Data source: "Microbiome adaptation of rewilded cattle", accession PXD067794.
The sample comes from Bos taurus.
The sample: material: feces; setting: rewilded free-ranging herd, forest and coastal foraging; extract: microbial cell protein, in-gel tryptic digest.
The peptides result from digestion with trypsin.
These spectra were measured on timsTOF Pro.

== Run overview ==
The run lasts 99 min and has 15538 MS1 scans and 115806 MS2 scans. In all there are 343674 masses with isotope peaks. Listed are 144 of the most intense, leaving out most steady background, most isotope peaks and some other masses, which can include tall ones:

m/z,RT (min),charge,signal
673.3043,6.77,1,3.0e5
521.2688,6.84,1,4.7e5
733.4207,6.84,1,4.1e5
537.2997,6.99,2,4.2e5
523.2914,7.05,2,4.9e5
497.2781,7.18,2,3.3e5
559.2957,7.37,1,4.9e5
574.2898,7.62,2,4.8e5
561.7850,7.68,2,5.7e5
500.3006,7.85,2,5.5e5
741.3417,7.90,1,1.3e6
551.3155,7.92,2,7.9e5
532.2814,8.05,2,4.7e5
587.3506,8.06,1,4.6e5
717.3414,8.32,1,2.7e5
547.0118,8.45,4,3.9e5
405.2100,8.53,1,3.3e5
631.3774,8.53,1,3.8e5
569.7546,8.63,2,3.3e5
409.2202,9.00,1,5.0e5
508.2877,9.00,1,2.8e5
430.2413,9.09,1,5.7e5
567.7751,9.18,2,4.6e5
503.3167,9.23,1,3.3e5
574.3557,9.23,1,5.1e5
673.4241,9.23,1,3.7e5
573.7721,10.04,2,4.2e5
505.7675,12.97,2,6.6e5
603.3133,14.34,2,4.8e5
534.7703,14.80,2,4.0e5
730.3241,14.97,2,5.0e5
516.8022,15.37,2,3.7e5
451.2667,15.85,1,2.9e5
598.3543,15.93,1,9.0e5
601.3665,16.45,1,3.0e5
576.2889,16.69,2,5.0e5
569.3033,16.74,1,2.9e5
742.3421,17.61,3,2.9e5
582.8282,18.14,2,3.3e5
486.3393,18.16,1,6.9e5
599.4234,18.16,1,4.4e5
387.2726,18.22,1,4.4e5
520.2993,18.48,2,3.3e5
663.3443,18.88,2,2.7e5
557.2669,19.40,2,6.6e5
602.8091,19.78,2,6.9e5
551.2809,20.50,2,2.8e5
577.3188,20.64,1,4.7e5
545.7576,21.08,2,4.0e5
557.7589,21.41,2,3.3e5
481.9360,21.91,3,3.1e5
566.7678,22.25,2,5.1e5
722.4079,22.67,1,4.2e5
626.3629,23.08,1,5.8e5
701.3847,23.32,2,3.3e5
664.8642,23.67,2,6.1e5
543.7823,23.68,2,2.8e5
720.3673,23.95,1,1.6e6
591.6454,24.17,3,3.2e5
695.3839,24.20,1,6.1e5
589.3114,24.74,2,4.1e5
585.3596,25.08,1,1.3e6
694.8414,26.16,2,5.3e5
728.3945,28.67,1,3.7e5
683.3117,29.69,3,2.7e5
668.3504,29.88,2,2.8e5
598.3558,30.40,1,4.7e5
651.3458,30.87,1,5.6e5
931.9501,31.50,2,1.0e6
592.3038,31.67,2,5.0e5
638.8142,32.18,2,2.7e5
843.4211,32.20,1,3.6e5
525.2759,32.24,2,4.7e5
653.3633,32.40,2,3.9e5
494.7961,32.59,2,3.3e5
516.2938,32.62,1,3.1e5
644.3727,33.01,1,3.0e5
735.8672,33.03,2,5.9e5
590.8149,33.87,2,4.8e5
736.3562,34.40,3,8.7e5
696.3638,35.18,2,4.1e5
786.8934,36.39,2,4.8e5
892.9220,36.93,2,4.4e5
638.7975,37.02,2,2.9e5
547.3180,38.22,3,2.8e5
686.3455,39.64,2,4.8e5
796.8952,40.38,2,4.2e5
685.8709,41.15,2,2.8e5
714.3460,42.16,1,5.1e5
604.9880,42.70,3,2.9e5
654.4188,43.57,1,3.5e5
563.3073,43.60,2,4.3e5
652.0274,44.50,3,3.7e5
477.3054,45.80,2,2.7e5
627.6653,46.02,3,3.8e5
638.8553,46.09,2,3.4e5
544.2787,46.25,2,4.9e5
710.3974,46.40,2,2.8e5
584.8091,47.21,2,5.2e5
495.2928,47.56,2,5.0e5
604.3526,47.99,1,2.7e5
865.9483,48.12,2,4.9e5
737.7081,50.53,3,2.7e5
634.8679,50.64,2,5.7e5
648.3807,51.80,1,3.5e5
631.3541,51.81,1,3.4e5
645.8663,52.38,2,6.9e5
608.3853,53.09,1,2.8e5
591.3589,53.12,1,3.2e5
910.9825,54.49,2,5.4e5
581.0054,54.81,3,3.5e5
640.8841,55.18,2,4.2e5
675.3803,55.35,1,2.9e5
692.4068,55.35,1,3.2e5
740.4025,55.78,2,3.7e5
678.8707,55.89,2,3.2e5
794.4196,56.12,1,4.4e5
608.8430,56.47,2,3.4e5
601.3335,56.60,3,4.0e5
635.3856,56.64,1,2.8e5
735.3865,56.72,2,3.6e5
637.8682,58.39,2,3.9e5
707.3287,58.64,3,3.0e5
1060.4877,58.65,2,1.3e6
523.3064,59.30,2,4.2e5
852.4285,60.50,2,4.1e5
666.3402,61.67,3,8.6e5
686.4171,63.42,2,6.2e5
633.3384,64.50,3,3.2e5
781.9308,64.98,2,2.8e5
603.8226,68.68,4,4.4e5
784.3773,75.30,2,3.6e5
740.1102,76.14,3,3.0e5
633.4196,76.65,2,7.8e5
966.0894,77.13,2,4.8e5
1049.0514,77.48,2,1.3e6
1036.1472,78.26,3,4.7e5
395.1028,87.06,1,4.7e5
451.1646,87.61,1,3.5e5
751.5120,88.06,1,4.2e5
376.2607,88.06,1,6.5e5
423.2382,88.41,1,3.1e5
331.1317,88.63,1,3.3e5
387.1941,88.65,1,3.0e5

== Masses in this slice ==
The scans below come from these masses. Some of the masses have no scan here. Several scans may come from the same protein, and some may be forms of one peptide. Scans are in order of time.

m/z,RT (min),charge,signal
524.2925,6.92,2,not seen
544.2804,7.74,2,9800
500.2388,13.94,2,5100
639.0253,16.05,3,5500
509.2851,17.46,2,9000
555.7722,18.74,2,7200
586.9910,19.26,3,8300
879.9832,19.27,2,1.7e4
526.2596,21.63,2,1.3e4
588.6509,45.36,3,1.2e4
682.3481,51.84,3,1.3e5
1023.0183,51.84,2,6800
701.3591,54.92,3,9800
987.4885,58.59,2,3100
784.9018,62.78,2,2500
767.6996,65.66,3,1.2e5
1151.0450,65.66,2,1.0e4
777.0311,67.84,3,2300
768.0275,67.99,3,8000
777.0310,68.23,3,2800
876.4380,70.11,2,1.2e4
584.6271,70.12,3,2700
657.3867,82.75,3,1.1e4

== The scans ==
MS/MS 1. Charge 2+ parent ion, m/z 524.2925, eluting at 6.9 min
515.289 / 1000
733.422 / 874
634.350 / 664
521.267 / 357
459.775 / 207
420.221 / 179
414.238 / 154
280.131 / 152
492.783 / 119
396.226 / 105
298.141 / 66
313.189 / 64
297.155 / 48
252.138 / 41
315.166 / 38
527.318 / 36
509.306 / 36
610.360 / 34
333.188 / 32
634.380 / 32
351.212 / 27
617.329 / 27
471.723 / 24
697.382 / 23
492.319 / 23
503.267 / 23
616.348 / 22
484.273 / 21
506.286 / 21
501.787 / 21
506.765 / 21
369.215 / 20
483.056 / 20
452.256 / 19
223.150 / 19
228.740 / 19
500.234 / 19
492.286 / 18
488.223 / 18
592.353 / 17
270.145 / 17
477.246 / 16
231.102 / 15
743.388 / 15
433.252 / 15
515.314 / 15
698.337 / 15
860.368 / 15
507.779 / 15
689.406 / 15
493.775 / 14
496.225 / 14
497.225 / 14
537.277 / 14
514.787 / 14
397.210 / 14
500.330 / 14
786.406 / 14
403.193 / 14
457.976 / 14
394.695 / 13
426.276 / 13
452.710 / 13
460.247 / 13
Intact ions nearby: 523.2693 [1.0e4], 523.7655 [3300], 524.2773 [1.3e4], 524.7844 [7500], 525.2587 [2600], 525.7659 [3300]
Fragment assignments:
333.188  y3 +SAR
420.221  y4 +S
521.267  y5 +T
634.350  y6 +L
733.422  y7 +V
459.775  y8++ +K(cam)
315.166  b2 +EK(cam)
414.238  b3 +V
527.318  b4 +L
403.193  y4-NH3
616.348  y6-H2O
617.329  y6-NH3
297.155  b2-H2O
298.141  b2-NH3
396.226  b3-H2O
397.210  b3-NH3
509.306  b4-H2O
610.360  b5-H2O
697.382  b6-H2O
515.289  precursor-H2O++
Interpretation: EK(cam)VLTSSAR, 65%; else (cam)-EKVLTSSAR, 10%; else other, 25%
Protein: a variant or close relative of Albumin (ALB, P02769), if the peptide is right

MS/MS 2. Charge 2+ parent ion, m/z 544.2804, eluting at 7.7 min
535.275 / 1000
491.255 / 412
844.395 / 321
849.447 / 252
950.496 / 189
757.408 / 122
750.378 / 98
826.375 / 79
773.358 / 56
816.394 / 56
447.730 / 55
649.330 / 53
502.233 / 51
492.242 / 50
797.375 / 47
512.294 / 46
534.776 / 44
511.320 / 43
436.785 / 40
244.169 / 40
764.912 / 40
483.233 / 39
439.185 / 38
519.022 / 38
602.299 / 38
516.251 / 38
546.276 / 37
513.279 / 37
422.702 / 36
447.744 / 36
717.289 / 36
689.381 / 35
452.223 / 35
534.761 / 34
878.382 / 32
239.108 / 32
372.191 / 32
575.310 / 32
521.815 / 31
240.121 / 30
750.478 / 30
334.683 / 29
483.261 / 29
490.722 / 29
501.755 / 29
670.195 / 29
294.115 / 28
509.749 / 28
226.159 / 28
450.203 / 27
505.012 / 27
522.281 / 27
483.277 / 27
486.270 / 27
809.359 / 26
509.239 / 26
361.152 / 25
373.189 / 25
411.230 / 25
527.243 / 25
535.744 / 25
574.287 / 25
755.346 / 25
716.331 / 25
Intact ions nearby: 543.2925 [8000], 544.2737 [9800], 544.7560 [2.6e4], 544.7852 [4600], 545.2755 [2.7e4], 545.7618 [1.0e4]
Fragment assignments: nothing assigned
Interpretation: unidentified

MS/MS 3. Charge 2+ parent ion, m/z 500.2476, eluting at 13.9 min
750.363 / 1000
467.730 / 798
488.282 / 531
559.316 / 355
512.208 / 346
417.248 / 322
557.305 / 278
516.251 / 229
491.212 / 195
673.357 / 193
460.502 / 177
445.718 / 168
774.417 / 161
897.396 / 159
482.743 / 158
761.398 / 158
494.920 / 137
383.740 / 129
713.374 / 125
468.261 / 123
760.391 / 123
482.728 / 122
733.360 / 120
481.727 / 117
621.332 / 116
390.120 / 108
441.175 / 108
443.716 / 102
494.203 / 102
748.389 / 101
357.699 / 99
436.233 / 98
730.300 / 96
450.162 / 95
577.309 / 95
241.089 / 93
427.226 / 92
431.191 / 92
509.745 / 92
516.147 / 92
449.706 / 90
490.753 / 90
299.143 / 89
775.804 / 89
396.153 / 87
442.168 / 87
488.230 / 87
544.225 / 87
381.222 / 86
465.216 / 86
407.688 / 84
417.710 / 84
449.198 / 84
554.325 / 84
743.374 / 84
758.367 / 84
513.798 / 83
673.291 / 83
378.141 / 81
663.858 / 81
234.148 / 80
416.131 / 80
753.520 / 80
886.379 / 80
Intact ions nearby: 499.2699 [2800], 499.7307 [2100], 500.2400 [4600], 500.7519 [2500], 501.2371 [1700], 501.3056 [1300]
Fragment assignments:
417.248  y3 +LER
488.282  y4 +A
559.316  y5 +A
673.357  y6 +N
760.391  y7 +S
441.175  b4
512.208  b5 +A
743.374  y7-NH3
494.203  b5-H2O
Interpretation: (pyro)-QQSNAALER, 99%
Protein: Chloride intracellular channel protein 5 (CLIC5, P35526)

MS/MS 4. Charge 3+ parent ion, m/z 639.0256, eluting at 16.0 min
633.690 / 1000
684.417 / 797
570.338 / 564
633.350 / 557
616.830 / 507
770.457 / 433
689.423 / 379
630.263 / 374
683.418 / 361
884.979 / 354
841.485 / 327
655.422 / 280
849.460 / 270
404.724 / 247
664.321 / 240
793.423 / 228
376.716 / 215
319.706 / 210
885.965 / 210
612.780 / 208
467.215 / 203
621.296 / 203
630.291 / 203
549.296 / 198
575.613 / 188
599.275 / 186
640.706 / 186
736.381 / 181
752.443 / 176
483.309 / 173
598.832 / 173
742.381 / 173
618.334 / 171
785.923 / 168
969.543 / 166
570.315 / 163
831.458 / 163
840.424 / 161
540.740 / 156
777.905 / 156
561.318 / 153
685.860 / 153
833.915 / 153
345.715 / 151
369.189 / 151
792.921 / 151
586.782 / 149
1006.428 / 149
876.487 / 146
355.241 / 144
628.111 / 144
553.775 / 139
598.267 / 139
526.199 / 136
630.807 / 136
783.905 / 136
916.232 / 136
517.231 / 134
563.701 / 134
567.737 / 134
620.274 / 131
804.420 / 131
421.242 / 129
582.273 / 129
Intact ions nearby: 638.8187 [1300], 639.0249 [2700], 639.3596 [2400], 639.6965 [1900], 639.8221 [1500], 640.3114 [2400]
Fragment assignments:
561.318  y5
689.423  y6 +K
616.830  y11++
355.241  b3 +RVV
483.309  b4 +Q
570.338  b5 +S
683.418  b6 +I
770.457  b7 +S
841.485  b8 +A
421.242  b8++
969.543  b9 +Q
549.296  b10++ +Q
792.921  b14++
849.460  b15++ +I
884.979  b16++ +A
752.443  b7-H2O
783.905  b14-H2O++
655.422  a6
633.350  precursor-NH3+++
633.690  precursor-NH3+++ isotope
793.423  b14++ isotope
Interpretation: RVVQSISAQQEKETIAK, 99%
Protein: ATP synthase peripheral stalk subunit b, mitochondrial (ATP5PB, P13619)

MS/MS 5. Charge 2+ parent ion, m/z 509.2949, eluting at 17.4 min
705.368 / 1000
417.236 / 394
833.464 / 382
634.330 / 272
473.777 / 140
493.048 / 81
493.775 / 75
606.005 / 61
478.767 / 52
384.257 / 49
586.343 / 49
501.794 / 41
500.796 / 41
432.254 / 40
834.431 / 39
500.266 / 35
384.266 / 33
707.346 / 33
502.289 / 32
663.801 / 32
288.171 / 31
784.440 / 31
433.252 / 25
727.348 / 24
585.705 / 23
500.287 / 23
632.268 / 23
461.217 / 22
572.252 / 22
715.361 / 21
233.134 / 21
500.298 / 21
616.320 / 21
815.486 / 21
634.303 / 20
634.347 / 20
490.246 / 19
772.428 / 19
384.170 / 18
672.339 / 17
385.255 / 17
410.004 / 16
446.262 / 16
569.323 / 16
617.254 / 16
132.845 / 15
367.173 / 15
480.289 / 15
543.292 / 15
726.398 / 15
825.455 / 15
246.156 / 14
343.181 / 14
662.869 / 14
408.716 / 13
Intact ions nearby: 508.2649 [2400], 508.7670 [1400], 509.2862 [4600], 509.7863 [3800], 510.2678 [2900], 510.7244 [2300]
Fragment assignments:
246.156  y2 +AR
432.254  y4 +SV
634.330  y5 +W(ox)
705.368  y6 +A
833.464  y7 +K
417.236  y7++
473.777  y8++ +L
384.257  b4
586.343  b5 +W(ox)
772.428  b7 +SV
616.320  y5-H2O
408.716  y7-NH3++
825.455  b8-H2O
500.287  precursor-H2O++
Interpretation: ALKAW(ox)SVAR, 90%
Protein: Albumin (ALB, P02769)

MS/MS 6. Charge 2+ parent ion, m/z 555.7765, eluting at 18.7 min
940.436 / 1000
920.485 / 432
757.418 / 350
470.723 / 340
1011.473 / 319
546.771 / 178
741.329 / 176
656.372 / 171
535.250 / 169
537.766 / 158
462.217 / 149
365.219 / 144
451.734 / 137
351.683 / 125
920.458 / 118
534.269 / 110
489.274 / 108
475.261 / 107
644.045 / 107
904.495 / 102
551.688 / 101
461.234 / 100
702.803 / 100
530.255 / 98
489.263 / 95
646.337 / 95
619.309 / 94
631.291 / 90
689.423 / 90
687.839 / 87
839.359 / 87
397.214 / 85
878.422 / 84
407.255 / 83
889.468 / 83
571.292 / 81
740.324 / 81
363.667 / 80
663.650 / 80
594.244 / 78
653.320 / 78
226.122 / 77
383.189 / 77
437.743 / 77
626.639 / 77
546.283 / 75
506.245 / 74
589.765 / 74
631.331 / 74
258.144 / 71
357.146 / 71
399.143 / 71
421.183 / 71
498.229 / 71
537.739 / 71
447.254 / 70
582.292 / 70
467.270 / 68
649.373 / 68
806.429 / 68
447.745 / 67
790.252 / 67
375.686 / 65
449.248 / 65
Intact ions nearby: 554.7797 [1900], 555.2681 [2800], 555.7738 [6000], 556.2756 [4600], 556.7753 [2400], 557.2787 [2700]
Fragment assignments:
740.324  y6
940.436  y8 +SL
470.723  y8++
1011.473  y9 +A
506.245  y9++
258.144  b3 +VAS
656.372  b6 +LRE
757.418  b7 +T
920.485  b8 +Y
489.263  b9++ +G
451.734  b8-H2O++
546.771  precursor-H2O++
Interpretation: VASLRETYGD, 99%
Protein: Albumin (ALB, P02769)

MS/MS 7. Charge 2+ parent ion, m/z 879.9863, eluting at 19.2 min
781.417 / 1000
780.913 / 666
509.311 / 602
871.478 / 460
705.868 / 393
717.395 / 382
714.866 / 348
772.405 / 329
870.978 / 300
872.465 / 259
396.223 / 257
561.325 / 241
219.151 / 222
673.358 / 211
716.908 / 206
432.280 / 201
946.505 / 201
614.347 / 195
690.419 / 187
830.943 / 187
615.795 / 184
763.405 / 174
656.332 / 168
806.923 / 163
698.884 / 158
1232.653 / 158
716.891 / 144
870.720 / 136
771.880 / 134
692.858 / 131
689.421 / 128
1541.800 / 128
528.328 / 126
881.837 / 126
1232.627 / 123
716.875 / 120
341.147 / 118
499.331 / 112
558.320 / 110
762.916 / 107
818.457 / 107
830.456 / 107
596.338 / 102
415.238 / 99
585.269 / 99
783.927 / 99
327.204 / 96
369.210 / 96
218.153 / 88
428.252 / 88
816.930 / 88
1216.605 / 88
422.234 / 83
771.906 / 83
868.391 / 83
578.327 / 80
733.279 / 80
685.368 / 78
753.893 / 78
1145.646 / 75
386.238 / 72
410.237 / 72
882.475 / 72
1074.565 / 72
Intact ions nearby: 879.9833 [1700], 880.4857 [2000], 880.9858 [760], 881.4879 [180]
Compared with scan 4, this peptide measures about 156.10 Da lighter. Recurring here: scan 4's y5 and y6. Moved by the same mass, divided by the ion's charge: scan 4's b4 to 327.204 (b3 here), b7 to 614.347 (b6 here), b14++ to 714.866 (b13++ here), b16++ to 806.923 (b15++ here).
Fragment assignments:
218.153  y2 +AK
432.280  y4 +TI
561.325  y5 +E
689.421  y6 +K
818.457  y7 +E
946.505  y8 +Q
1074.565  y9 +Q
1232.653  y11 +SA
673.358  y12++ +I
716.891  y13++ +S
780.913  y14++ +Q
830.456  y15++ +V
327.204  b3 +VVQ
614.347  b6 +SIS
714.866  b13++
1541.800  b14 +I
806.923  b15++ +A
771.906  y14-H2O++
772.405  y14-NH3++
396.223  b4-H2O
509.311  b5-H2O
596.338  b6-H2O
705.868  b13-H2O++
870.978  precursor-H2O++
871.478  precursor-NH3++
428.252  internal VQSI
781.417  y14++ isotope
Interpretation: VVQSISAQQEKETIAK, 99%
Protein: ATP synthase peripheral stalk subunit b, mitochondrial (ATP5PB, P13619)

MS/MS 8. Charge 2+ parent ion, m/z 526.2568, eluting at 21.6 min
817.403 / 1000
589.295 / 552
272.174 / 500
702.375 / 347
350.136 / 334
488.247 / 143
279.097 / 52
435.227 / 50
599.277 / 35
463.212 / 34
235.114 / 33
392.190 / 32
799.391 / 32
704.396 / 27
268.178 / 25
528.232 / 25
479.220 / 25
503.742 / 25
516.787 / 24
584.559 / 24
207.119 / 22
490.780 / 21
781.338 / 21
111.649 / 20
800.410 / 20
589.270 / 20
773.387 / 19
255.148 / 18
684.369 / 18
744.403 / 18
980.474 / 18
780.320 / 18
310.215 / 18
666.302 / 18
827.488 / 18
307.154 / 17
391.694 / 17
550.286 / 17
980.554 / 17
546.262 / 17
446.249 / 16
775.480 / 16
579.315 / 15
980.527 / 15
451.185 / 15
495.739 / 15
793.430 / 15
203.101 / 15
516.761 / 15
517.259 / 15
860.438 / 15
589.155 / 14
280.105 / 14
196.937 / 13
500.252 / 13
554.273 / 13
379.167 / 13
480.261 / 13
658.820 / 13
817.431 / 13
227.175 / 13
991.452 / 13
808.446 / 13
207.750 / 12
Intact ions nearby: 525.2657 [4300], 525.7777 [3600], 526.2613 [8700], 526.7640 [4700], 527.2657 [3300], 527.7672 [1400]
Fragment assignments:
272.174  y2 +PR
488.247  y4 +TD
589.295  y5 +T
702.375  y6 +L
817.403  y7 +D
980.474  y8 +Y
350.136  b3 +AYD
463.212  b4 +L
255.148  y2-NH3
684.369  y6-H2O
799.391  y7-H2O
546.262  b5-H2O
435.227  a4
517.259  precursor-H2O++
203.101  internal TT
279.097  internal YD
Interpretation: AYDLTTDPR, 99%
Protein: Cadherin related family member 2 (CDHR2, A0ABI0NJ88)

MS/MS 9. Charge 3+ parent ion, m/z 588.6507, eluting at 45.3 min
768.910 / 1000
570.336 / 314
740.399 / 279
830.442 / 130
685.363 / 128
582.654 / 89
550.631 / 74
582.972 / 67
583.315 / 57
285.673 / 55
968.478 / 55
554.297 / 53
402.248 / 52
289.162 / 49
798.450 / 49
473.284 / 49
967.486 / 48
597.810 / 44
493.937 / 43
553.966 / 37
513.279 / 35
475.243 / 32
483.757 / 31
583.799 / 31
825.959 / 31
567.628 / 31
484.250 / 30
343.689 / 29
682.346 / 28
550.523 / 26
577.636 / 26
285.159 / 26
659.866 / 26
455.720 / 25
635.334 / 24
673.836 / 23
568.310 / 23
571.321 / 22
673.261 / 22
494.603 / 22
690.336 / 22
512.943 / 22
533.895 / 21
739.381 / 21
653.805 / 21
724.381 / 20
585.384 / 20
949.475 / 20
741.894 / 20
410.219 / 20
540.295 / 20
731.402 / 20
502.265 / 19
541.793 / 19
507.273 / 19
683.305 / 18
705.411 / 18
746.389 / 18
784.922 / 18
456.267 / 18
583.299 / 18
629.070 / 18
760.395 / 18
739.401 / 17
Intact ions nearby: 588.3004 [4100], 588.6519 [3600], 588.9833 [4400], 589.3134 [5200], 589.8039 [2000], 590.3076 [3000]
Fragment assignments:
289.162  y3 +GGR
402.248  y4 +L
473.284  y5 +A
570.336  y6 +P
285.673  y6++
685.363  y7 +D
798.450  y8 +I
635.334  y12++
740.399  y14++ +PL
493.937  y14+++
768.910  y15++ +G
512.943  y15+++
285.159  b3 +NLG
483.757  b9++
540.295  b10++ +I
597.810  b11++ +D
731.402  y14-H2O++
760.395  y15-NH3++
949.475  b9-NH3
475.243  b9-NH3++
582.654  precursor-H2O+++
582.972  precursor-NH3+++
513.279  y15+++ isotope
Interpretation: NLGPLDREAIDPALGGR, 99%
Protein: Cadherin related family member 2 (CDHR2, A0ABI0NJ88)

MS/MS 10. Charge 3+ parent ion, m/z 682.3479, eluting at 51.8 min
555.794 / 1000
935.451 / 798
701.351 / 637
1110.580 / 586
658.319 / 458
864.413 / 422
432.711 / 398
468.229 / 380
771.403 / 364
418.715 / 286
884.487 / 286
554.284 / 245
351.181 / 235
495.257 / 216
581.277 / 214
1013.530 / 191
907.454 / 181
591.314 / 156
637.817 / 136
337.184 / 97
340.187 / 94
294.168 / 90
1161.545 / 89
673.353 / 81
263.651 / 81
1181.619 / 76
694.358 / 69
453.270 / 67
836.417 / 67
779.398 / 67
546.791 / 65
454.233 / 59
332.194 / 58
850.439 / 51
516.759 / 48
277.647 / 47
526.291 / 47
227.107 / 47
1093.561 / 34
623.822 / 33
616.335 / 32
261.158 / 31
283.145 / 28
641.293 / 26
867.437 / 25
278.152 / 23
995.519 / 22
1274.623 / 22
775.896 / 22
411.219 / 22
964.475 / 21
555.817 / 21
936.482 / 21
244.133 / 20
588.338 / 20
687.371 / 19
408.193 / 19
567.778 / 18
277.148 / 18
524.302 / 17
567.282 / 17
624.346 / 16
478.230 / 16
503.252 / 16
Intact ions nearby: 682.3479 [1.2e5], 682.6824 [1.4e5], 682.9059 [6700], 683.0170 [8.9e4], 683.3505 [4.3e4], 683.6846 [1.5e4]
Fragment assignments:
261.158  y2 +NK
332.194  y3 +A
495.257  y4 +Y
658.319  y5 +Y
771.403  y6 +L
884.487  y7 +L
1013.530  y8 +E
1110.580  y9 +P
555.794  y9++
1181.619  y10 +A
591.314  y10++
294.168  b2 +RH
554.284  b4 +PY
277.647  b4++
701.351  b5 +F
351.181  b5++
864.413  b6 +Y
432.711  b6++
935.451  b7 +A
468.229  b7++
516.759  b8++ +P
1161.545  b9 +E
581.277  b9++
1274.623  b10 +L
637.817  b10++
694.358  b11++ +L
775.896  b12++ +Y
478.230  y4-NH3
641.293  y5-NH3
995.519  y8-H2O
1093.561  y9-NH3
546.791  y9-H2O++
867.437  y14-H2O++
526.291  a4
673.353  a5
836.417  a6
907.454  a7
340.187  internal PEL
408.193  internal PYF
453.270  internal PELL
616.335  internal PELLY
779.398  internal PELLYY
Interpretation: RHPYFYAPELLYYANK, 99%
Protein: Albumin (ALB, P02769)

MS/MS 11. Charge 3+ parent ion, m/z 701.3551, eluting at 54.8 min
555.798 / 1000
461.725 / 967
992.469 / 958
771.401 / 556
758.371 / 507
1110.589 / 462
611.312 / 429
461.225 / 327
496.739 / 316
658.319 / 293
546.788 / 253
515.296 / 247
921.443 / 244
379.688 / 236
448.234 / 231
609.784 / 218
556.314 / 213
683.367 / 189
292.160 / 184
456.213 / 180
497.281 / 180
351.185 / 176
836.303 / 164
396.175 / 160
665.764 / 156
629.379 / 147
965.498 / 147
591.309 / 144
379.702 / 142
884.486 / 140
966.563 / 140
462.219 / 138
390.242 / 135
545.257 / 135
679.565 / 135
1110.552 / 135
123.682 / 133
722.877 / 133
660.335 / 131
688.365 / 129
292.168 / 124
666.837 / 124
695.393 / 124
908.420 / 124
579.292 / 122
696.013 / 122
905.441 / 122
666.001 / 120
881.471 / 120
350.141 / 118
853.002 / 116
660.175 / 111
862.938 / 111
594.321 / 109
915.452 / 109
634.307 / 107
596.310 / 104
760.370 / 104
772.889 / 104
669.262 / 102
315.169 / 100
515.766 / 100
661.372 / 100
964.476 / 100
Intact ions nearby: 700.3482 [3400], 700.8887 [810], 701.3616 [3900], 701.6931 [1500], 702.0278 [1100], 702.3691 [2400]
Against scan 10, the neutral mass is about 57.02 Da heavier. Shared peaks include scan 10's y5, y6, y7, y9, y9++ and y10++. Shifted by that mass, divided by the ion's charge: scan 10's b2 to 351.185, b4 to 611.312, b5 to 758.371, b5++ to 379.688, b6 to 921.443.
Fragment assignments:
658.319  y5
771.401  y6 +L
884.486  y7 +L
1110.589  y9 +PE
555.798  y9++
591.309  y10++ +A
351.185  b2 +(cam)-RH
448.234  b3 +P
611.312  b4 +Y
758.371  b5 +F
379.688  b5++
921.443  b6 +Y
461.225  b6++
992.469  b7 +A
496.739  b7++
545.257  b8++ +P
609.784  b9++ +E
722.877  b11++ +LL
315.169  y3-NH3
546.788  y9-H2O++
964.476  a7
Interpretation: (cam)-RHPYFYAPELLYYANK, 70%; else RH(cam)PYFYAPELLYYANK, 5%; else other, 25%
Protein: Albumin (ALB, P02769), if the peptide is right

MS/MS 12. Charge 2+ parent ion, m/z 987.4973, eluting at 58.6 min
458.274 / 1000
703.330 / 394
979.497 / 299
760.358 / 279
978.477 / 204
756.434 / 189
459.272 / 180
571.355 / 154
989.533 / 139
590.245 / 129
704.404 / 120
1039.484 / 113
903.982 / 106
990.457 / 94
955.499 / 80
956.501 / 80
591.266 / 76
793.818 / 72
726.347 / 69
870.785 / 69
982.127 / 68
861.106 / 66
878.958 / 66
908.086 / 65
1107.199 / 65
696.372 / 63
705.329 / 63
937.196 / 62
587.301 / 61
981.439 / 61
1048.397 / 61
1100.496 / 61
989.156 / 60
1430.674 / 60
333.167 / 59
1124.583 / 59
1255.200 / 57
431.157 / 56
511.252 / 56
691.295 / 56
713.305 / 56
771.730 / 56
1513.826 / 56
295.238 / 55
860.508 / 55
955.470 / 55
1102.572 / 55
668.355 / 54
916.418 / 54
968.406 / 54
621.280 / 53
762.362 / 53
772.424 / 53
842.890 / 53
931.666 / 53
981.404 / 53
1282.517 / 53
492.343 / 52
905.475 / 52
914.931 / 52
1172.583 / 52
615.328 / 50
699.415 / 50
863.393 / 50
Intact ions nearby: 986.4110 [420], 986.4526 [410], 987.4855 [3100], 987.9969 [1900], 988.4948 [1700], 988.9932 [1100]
Fragment assignments:
458.274  y4
571.355  y5 +I
699.415  y6 +Q
756.434  y7 +G
590.245  b5
703.330  b6 +I
760.358  b7 +G
955.499  precursor-CH4SO++
978.477  precursor-H2O++
Interpretation: AM(ox)IEEIGSELEGQIPVSR, 90%
Protein: Major histocompatibility complex, class II, DM alpha (BOLA-DMA, F1MLV2)

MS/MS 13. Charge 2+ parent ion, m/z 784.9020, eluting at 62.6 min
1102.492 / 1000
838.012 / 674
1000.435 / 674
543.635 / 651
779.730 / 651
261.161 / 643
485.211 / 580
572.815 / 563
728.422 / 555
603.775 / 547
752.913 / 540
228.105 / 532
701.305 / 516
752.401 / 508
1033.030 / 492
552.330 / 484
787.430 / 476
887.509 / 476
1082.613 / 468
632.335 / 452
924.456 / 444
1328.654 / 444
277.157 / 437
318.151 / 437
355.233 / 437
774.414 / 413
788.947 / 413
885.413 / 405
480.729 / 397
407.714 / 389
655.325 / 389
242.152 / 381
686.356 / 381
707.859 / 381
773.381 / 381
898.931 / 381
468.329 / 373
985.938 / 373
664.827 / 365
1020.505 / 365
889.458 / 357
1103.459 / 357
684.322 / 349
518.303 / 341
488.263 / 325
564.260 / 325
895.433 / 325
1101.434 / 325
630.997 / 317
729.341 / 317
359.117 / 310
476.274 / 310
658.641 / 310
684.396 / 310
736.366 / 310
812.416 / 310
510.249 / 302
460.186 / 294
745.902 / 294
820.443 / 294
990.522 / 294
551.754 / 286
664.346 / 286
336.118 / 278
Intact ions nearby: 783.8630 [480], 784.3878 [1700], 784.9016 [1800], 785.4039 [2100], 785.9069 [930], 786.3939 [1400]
Fragment assignments:
476.274  y4
885.413  y7 +FDM(ox)
1000.435  y8 +D
242.152  b2 +LQ
355.233  b3 +I
684.396  b6 +ITD
655.325  y11-H2O++
552.330  b5-NH3
Interpretation: LQIITDFDM(ox)TLSR, 90%
Protein: 5'-nucleotidase (NT5C3A, A0AAA9TWP9)

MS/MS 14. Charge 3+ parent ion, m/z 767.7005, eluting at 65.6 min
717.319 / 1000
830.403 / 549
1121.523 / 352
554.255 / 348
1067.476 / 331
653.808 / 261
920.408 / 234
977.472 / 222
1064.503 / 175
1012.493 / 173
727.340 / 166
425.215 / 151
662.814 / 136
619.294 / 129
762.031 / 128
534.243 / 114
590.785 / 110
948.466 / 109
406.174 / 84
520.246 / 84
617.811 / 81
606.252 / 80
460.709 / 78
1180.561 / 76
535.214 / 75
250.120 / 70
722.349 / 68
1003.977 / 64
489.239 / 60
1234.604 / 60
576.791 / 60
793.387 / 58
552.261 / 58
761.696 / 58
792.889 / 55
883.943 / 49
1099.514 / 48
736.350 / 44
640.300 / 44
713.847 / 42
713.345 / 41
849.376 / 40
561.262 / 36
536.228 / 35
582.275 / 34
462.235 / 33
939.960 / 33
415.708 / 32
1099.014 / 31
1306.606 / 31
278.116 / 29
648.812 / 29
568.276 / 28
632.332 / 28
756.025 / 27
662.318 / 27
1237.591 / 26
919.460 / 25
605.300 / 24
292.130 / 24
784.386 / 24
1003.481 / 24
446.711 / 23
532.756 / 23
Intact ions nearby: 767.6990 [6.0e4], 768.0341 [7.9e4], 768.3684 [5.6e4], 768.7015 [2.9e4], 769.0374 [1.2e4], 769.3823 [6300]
Fragment assignments:
425.215  y3 +YSR
554.255  y4 +E
717.319  y5 +Y
830.403  y6 +L
415.708  y6++
977.472  y7 +F
489.239  y7++
1064.503  y8 +S
532.756  y8++
1121.523  y9 +G
561.262  y9++
1234.604  y10 +L
617.811  y10++
784.386  y13++ +DAF
883.943  y15++ +AK
948.466  y16++ +E
1012.493  y17++ +Q
278.116  b2 +NY
406.174  b3 +Q
535.214  b4 +E
606.252  b5 +A
849.376  b7 +KD
920.408  b8 +A
460.709  b8++
1067.476  b9 +F
534.243  b9++
1180.561  b10 +L
590.785  b10++
1237.591  b11 +G
619.294  b11++
662.814  b12++ +S
736.350  b13++ +F
792.889  b14++ +L
552.261  y9-H2O++
939.960  y16-NH3++
1003.481  y17-H2O++
1003.977  y17-NH3++
582.275  b10-NH3++
1306.606  b12-H2O
653.808  b12-H2O++
727.340  b13-H2O++
250.120  a2
761.696  precursor-H2O+++
762.031  precursor-NH3+++
292.130  internal YQ
462.235  internal KDAF
793.387  b14++ isotope
Interpretation: NYQEAKDAFLGSFLYEYSR, 99%
Protein: Albumin (ALB, P02769)

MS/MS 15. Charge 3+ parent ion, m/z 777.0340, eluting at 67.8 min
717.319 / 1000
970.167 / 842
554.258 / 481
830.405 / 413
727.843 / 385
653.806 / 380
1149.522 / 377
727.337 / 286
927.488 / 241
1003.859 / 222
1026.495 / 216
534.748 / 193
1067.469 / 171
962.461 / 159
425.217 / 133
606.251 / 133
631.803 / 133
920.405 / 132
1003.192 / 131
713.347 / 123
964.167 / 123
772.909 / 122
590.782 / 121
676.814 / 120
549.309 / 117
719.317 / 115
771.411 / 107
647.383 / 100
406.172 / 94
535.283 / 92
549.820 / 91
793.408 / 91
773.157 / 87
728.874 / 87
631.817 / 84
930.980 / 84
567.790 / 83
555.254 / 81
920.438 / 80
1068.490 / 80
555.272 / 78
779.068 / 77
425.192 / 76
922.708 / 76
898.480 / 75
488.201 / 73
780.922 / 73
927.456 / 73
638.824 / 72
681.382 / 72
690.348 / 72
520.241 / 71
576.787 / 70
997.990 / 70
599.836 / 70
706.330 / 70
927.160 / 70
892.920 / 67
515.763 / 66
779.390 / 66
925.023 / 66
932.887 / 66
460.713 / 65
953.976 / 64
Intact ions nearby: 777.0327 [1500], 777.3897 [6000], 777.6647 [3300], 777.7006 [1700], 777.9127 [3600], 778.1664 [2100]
Relative to scan 14, this peptide measures about 28.00 Da heavier. Shared peaks include scan 14's b8, b8++, b9, b10++, y3, y4, y5 and y6. Moved by the same mass, divided by the ion's charge: scan 14's b12++ to 676.814, y9 to 1149.522, y10++ to 631.803, y16++ to 962.461, y17++ to 1026.495.
Fragment assignments:
425.217  y3 +YSR
554.258  y4 +E
717.319  y5 +Y
830.405  y6 +L
1149.522  y9 +GS(fo)F
631.803  y10++ +L
962.461  y16++
1026.495  y17++ +Q
406.172  b3 +NYQ
606.251  b5 +EA
425.192  b7++ +KD
920.405  b8 +A
460.713  b8++
1067.469  b9 +F
590.782  b10++ +L
676.814  b12++ +GS(fo)
Interpretation: NYQEAKDAFLGS(fo)FLYEYSR, 90%
Protein: Albumin (ALB, P02769)

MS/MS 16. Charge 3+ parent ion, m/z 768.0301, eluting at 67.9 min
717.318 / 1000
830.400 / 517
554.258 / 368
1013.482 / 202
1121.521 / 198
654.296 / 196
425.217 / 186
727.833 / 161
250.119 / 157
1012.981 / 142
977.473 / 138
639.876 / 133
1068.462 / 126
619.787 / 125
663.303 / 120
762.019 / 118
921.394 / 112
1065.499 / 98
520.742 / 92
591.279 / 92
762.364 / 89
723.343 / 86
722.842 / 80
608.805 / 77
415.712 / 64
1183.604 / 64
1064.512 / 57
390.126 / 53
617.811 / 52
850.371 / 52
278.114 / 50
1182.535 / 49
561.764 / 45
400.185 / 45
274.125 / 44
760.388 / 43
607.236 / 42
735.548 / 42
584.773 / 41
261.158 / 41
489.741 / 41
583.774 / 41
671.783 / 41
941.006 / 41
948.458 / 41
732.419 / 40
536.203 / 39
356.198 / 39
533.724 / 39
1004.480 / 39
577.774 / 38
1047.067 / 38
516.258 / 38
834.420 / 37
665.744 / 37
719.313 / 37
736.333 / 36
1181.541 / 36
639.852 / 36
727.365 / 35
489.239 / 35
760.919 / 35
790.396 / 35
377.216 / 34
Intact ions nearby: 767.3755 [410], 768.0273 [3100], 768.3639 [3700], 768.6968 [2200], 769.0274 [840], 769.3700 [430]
Relative to scan 14, the neutral mass is about 0.99 Da heavier. The peaks in common include scan 14's y6, y6++, y7, y7++, y8, y9, y10++ and y16++. Shifted by that mass: scan 14's b4 to 536.203, b5 to 607.236, b7 to 850.371, b8 to 921.394, b9 to 1068.462.
Fragment assignments:
425.217  y3 +YSR
554.258  y4 +E
717.318  y5 +Y
830.400  y6 +L
415.712  y6++
977.473  y7 +F
489.239  y7++
1064.512  y8 +S
1121.521  y9 +G
617.811  y10++ +L
948.458  y16++
1012.981  y17++ +Q(deam)
278.114  b2 +NY
536.203  b4 +Q(deam)E
607.236  b5 +A
850.371  b7 +KD
921.394  b8 +A
1068.462  b9 +F
1181.541  b10 +L
591.279  b10++
619.787  b11++ +G
663.303  b12++ +S
608.805  y10-H2O++
1004.480  y17-NH3++
390.126  b3-NH3
654.296  b12-H2O++
727.833  b13-H2O++
250.119  a2
762.019  precursor-H2O+++
762.364  precursor-NH3+++
261.158  internal FL
489.741  y7++ isotope
1013.482  y17++ isotope
1182.535  b10 isotope
Interpretation: NYQ(deam)EAKDAFLGSFLYEYSR, 98%
Protein: Albumin (ALB, P02769)

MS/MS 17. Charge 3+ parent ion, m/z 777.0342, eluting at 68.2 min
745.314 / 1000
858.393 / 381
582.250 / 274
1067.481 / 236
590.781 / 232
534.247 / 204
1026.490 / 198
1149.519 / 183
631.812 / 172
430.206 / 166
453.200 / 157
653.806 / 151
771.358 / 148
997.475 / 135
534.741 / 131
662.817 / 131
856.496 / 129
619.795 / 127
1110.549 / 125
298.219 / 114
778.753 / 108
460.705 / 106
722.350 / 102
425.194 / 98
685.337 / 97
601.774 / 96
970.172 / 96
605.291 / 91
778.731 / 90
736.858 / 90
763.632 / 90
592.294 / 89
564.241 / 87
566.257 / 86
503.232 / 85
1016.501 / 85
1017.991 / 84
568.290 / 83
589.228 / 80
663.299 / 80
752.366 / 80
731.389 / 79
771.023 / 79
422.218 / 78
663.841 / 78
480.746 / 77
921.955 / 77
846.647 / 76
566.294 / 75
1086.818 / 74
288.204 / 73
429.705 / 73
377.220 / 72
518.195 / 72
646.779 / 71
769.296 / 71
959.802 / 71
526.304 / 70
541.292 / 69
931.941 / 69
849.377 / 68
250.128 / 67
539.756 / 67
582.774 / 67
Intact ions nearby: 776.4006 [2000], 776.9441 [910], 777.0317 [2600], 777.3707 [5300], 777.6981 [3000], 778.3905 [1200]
Same precursor as scan 15 and at about the same time. A modification may sit on another residue here, which would move the fragments between the two sites. The peaks in common include that scan's b7++, b8++, b9, b10++, y9, y10++ and y17++.
Fragment assignments:
453.200  y3 +YS(fo)R
582.250  y4 +E
745.314  y5 +Y
858.393  y6 +L
429.705  y6++
503.232  y7++ +F
1149.519  y9 +GS
631.812  y10++ +L
1026.490  y17++
849.377  b7
425.194  b7++
460.705  b8++ +A
1067.481  b9 +F
534.247  b9++
590.781  b10++ +L
662.817  b12++ +GS
564.241  y4-H2O
566.257  y9-H2O++
1017.991  y17-NH3++
518.195  b4-NH3
589.228  b5-NH3
653.806  b12-H2O++
771.023  precursor-H2O+++
771.358  precursor-NH3+++
Interpretation: NYQEAKDAFLGSFLYEYS(fo)R, 85%; else other, 15%
Protein: Albumin (ALB, P02769)

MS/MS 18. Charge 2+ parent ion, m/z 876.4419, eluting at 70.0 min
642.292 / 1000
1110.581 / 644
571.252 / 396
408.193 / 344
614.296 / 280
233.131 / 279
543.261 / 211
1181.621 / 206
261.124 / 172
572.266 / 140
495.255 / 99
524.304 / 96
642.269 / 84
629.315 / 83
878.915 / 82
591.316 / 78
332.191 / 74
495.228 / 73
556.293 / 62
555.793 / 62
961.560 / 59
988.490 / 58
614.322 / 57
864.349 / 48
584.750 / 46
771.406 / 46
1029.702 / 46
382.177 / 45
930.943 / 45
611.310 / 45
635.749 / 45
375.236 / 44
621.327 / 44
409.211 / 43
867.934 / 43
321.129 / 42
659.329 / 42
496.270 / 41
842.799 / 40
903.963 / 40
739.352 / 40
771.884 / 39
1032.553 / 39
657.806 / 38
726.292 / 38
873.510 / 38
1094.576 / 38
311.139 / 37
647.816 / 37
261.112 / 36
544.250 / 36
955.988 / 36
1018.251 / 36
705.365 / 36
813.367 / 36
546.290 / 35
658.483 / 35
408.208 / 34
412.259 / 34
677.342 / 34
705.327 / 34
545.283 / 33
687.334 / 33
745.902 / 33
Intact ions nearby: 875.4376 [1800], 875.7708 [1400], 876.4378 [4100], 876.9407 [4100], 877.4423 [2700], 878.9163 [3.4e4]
Compared with scan 10, this peptide measures about 293.15 Da lighter. The peaks in common include that scan's y3, y4, y6, y9, y9++, y10 and y10++. Moved by the same mass: that scan's b4 to 261.124 (b2 here), b5 to 408.193 (b3 here), b6 to 571.252 (b4 here), b7 to 642.292 (b5 here).
Fragment assignments:
332.191  y3 +ANK
495.255  y4 +Y
771.406  y6 +LY
1110.581  y9 +PEL
555.793  y9++
1181.621  y10 +A
591.316  y10++
261.124  b2 +PY
408.193  b3 +F
571.252  b4 +Y
642.292  b5 +A
739.352  b6 +P
1094.576  b9 +ELL
233.131  a2
543.261  a4
614.296  a5
867.934  precursor-NH3++
311.139  internal YF
382.177  internal FYA
556.293  y9++ isotope
Interpretation: PYFYAPELLYYANK, 99%
Protein: Albumin (ALB, P02769)

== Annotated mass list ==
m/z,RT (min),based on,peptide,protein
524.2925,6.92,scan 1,EK(cam)VLTSSAR (uncertain),"a variant or close relative of ALB, if the peptide is right"
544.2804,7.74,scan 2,not assigned,-
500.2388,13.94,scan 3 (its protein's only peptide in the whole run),(pyro)-QQSNAALER,CLIC5 (rests on one peptide)
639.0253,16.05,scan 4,RVVQSISAQQEKETIAK,ATP5PB
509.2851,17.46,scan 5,ALKAW(ox)SVAR,ALB
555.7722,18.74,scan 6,VASLRETYGD,ALB
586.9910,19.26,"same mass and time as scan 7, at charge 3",VVQSISAQQEKETIAK,ATP5PB
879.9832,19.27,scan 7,VVQSISAQQEKETIAK,ATP5PB
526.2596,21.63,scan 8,AYDLTTDPR,CDHR2
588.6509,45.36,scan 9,NLGPLDREAIDPALGGR,CDHR2
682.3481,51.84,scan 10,RHPYFYAPELLYYANK,ALB
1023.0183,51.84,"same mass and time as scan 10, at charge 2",RHPYFYAPELLYYANK,ALB
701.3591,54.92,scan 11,(cam)-RHPYFYAPELLYYANK (uncertain),"ALB, if the peptide is right"
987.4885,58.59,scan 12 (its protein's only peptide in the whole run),AM(ox)IEEIGSELEGQIPVSR,BOLA-DMA (rests on one peptide)
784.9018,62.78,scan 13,LQIITDFDM(ox)TLSR,NT5C3A
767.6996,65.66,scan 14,NYQEAKDAFLGSFLYEYSR,ALB
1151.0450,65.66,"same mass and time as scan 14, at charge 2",NYQEAKDAFLGSFLYEYSR,ALB
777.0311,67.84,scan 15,NYQEAKDAFLGS(fo)FLYEYSR,ALB
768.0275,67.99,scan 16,NYQ(deam)EAKDAFLGSFLYEYSR,ALB
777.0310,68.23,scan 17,NYQEAKDAFLGSFLYEYS(fo)R,ALB
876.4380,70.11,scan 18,PYFYAPELLYYANK,ALB
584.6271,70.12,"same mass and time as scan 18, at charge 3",PYFYAPELLYYANK,ALB
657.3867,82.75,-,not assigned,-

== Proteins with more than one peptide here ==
- Scans 4 and 7: 2 peptides of ATP synthase peripheral stalk subunit b, mitochondrial (ATP5PB, P13619). These scans cover residues 222-238 of its 256 residues.
- Scans 5, 6, 10, 14, 15, 16, 17 and 18: 5 peptides of Albumin (ALB, P02769). These scans cover residues 101-110, 168-183, 233-241 and 341-359 of its 607 residues. Scans 1 and 11 may belong here too.
- Scans 8 and 9: 2 peptides of Cadherin related family member 2 (CDHR2, A0ABI0NJ88). These scans cover residues 724-740 and 976-984 of its 1388 residues.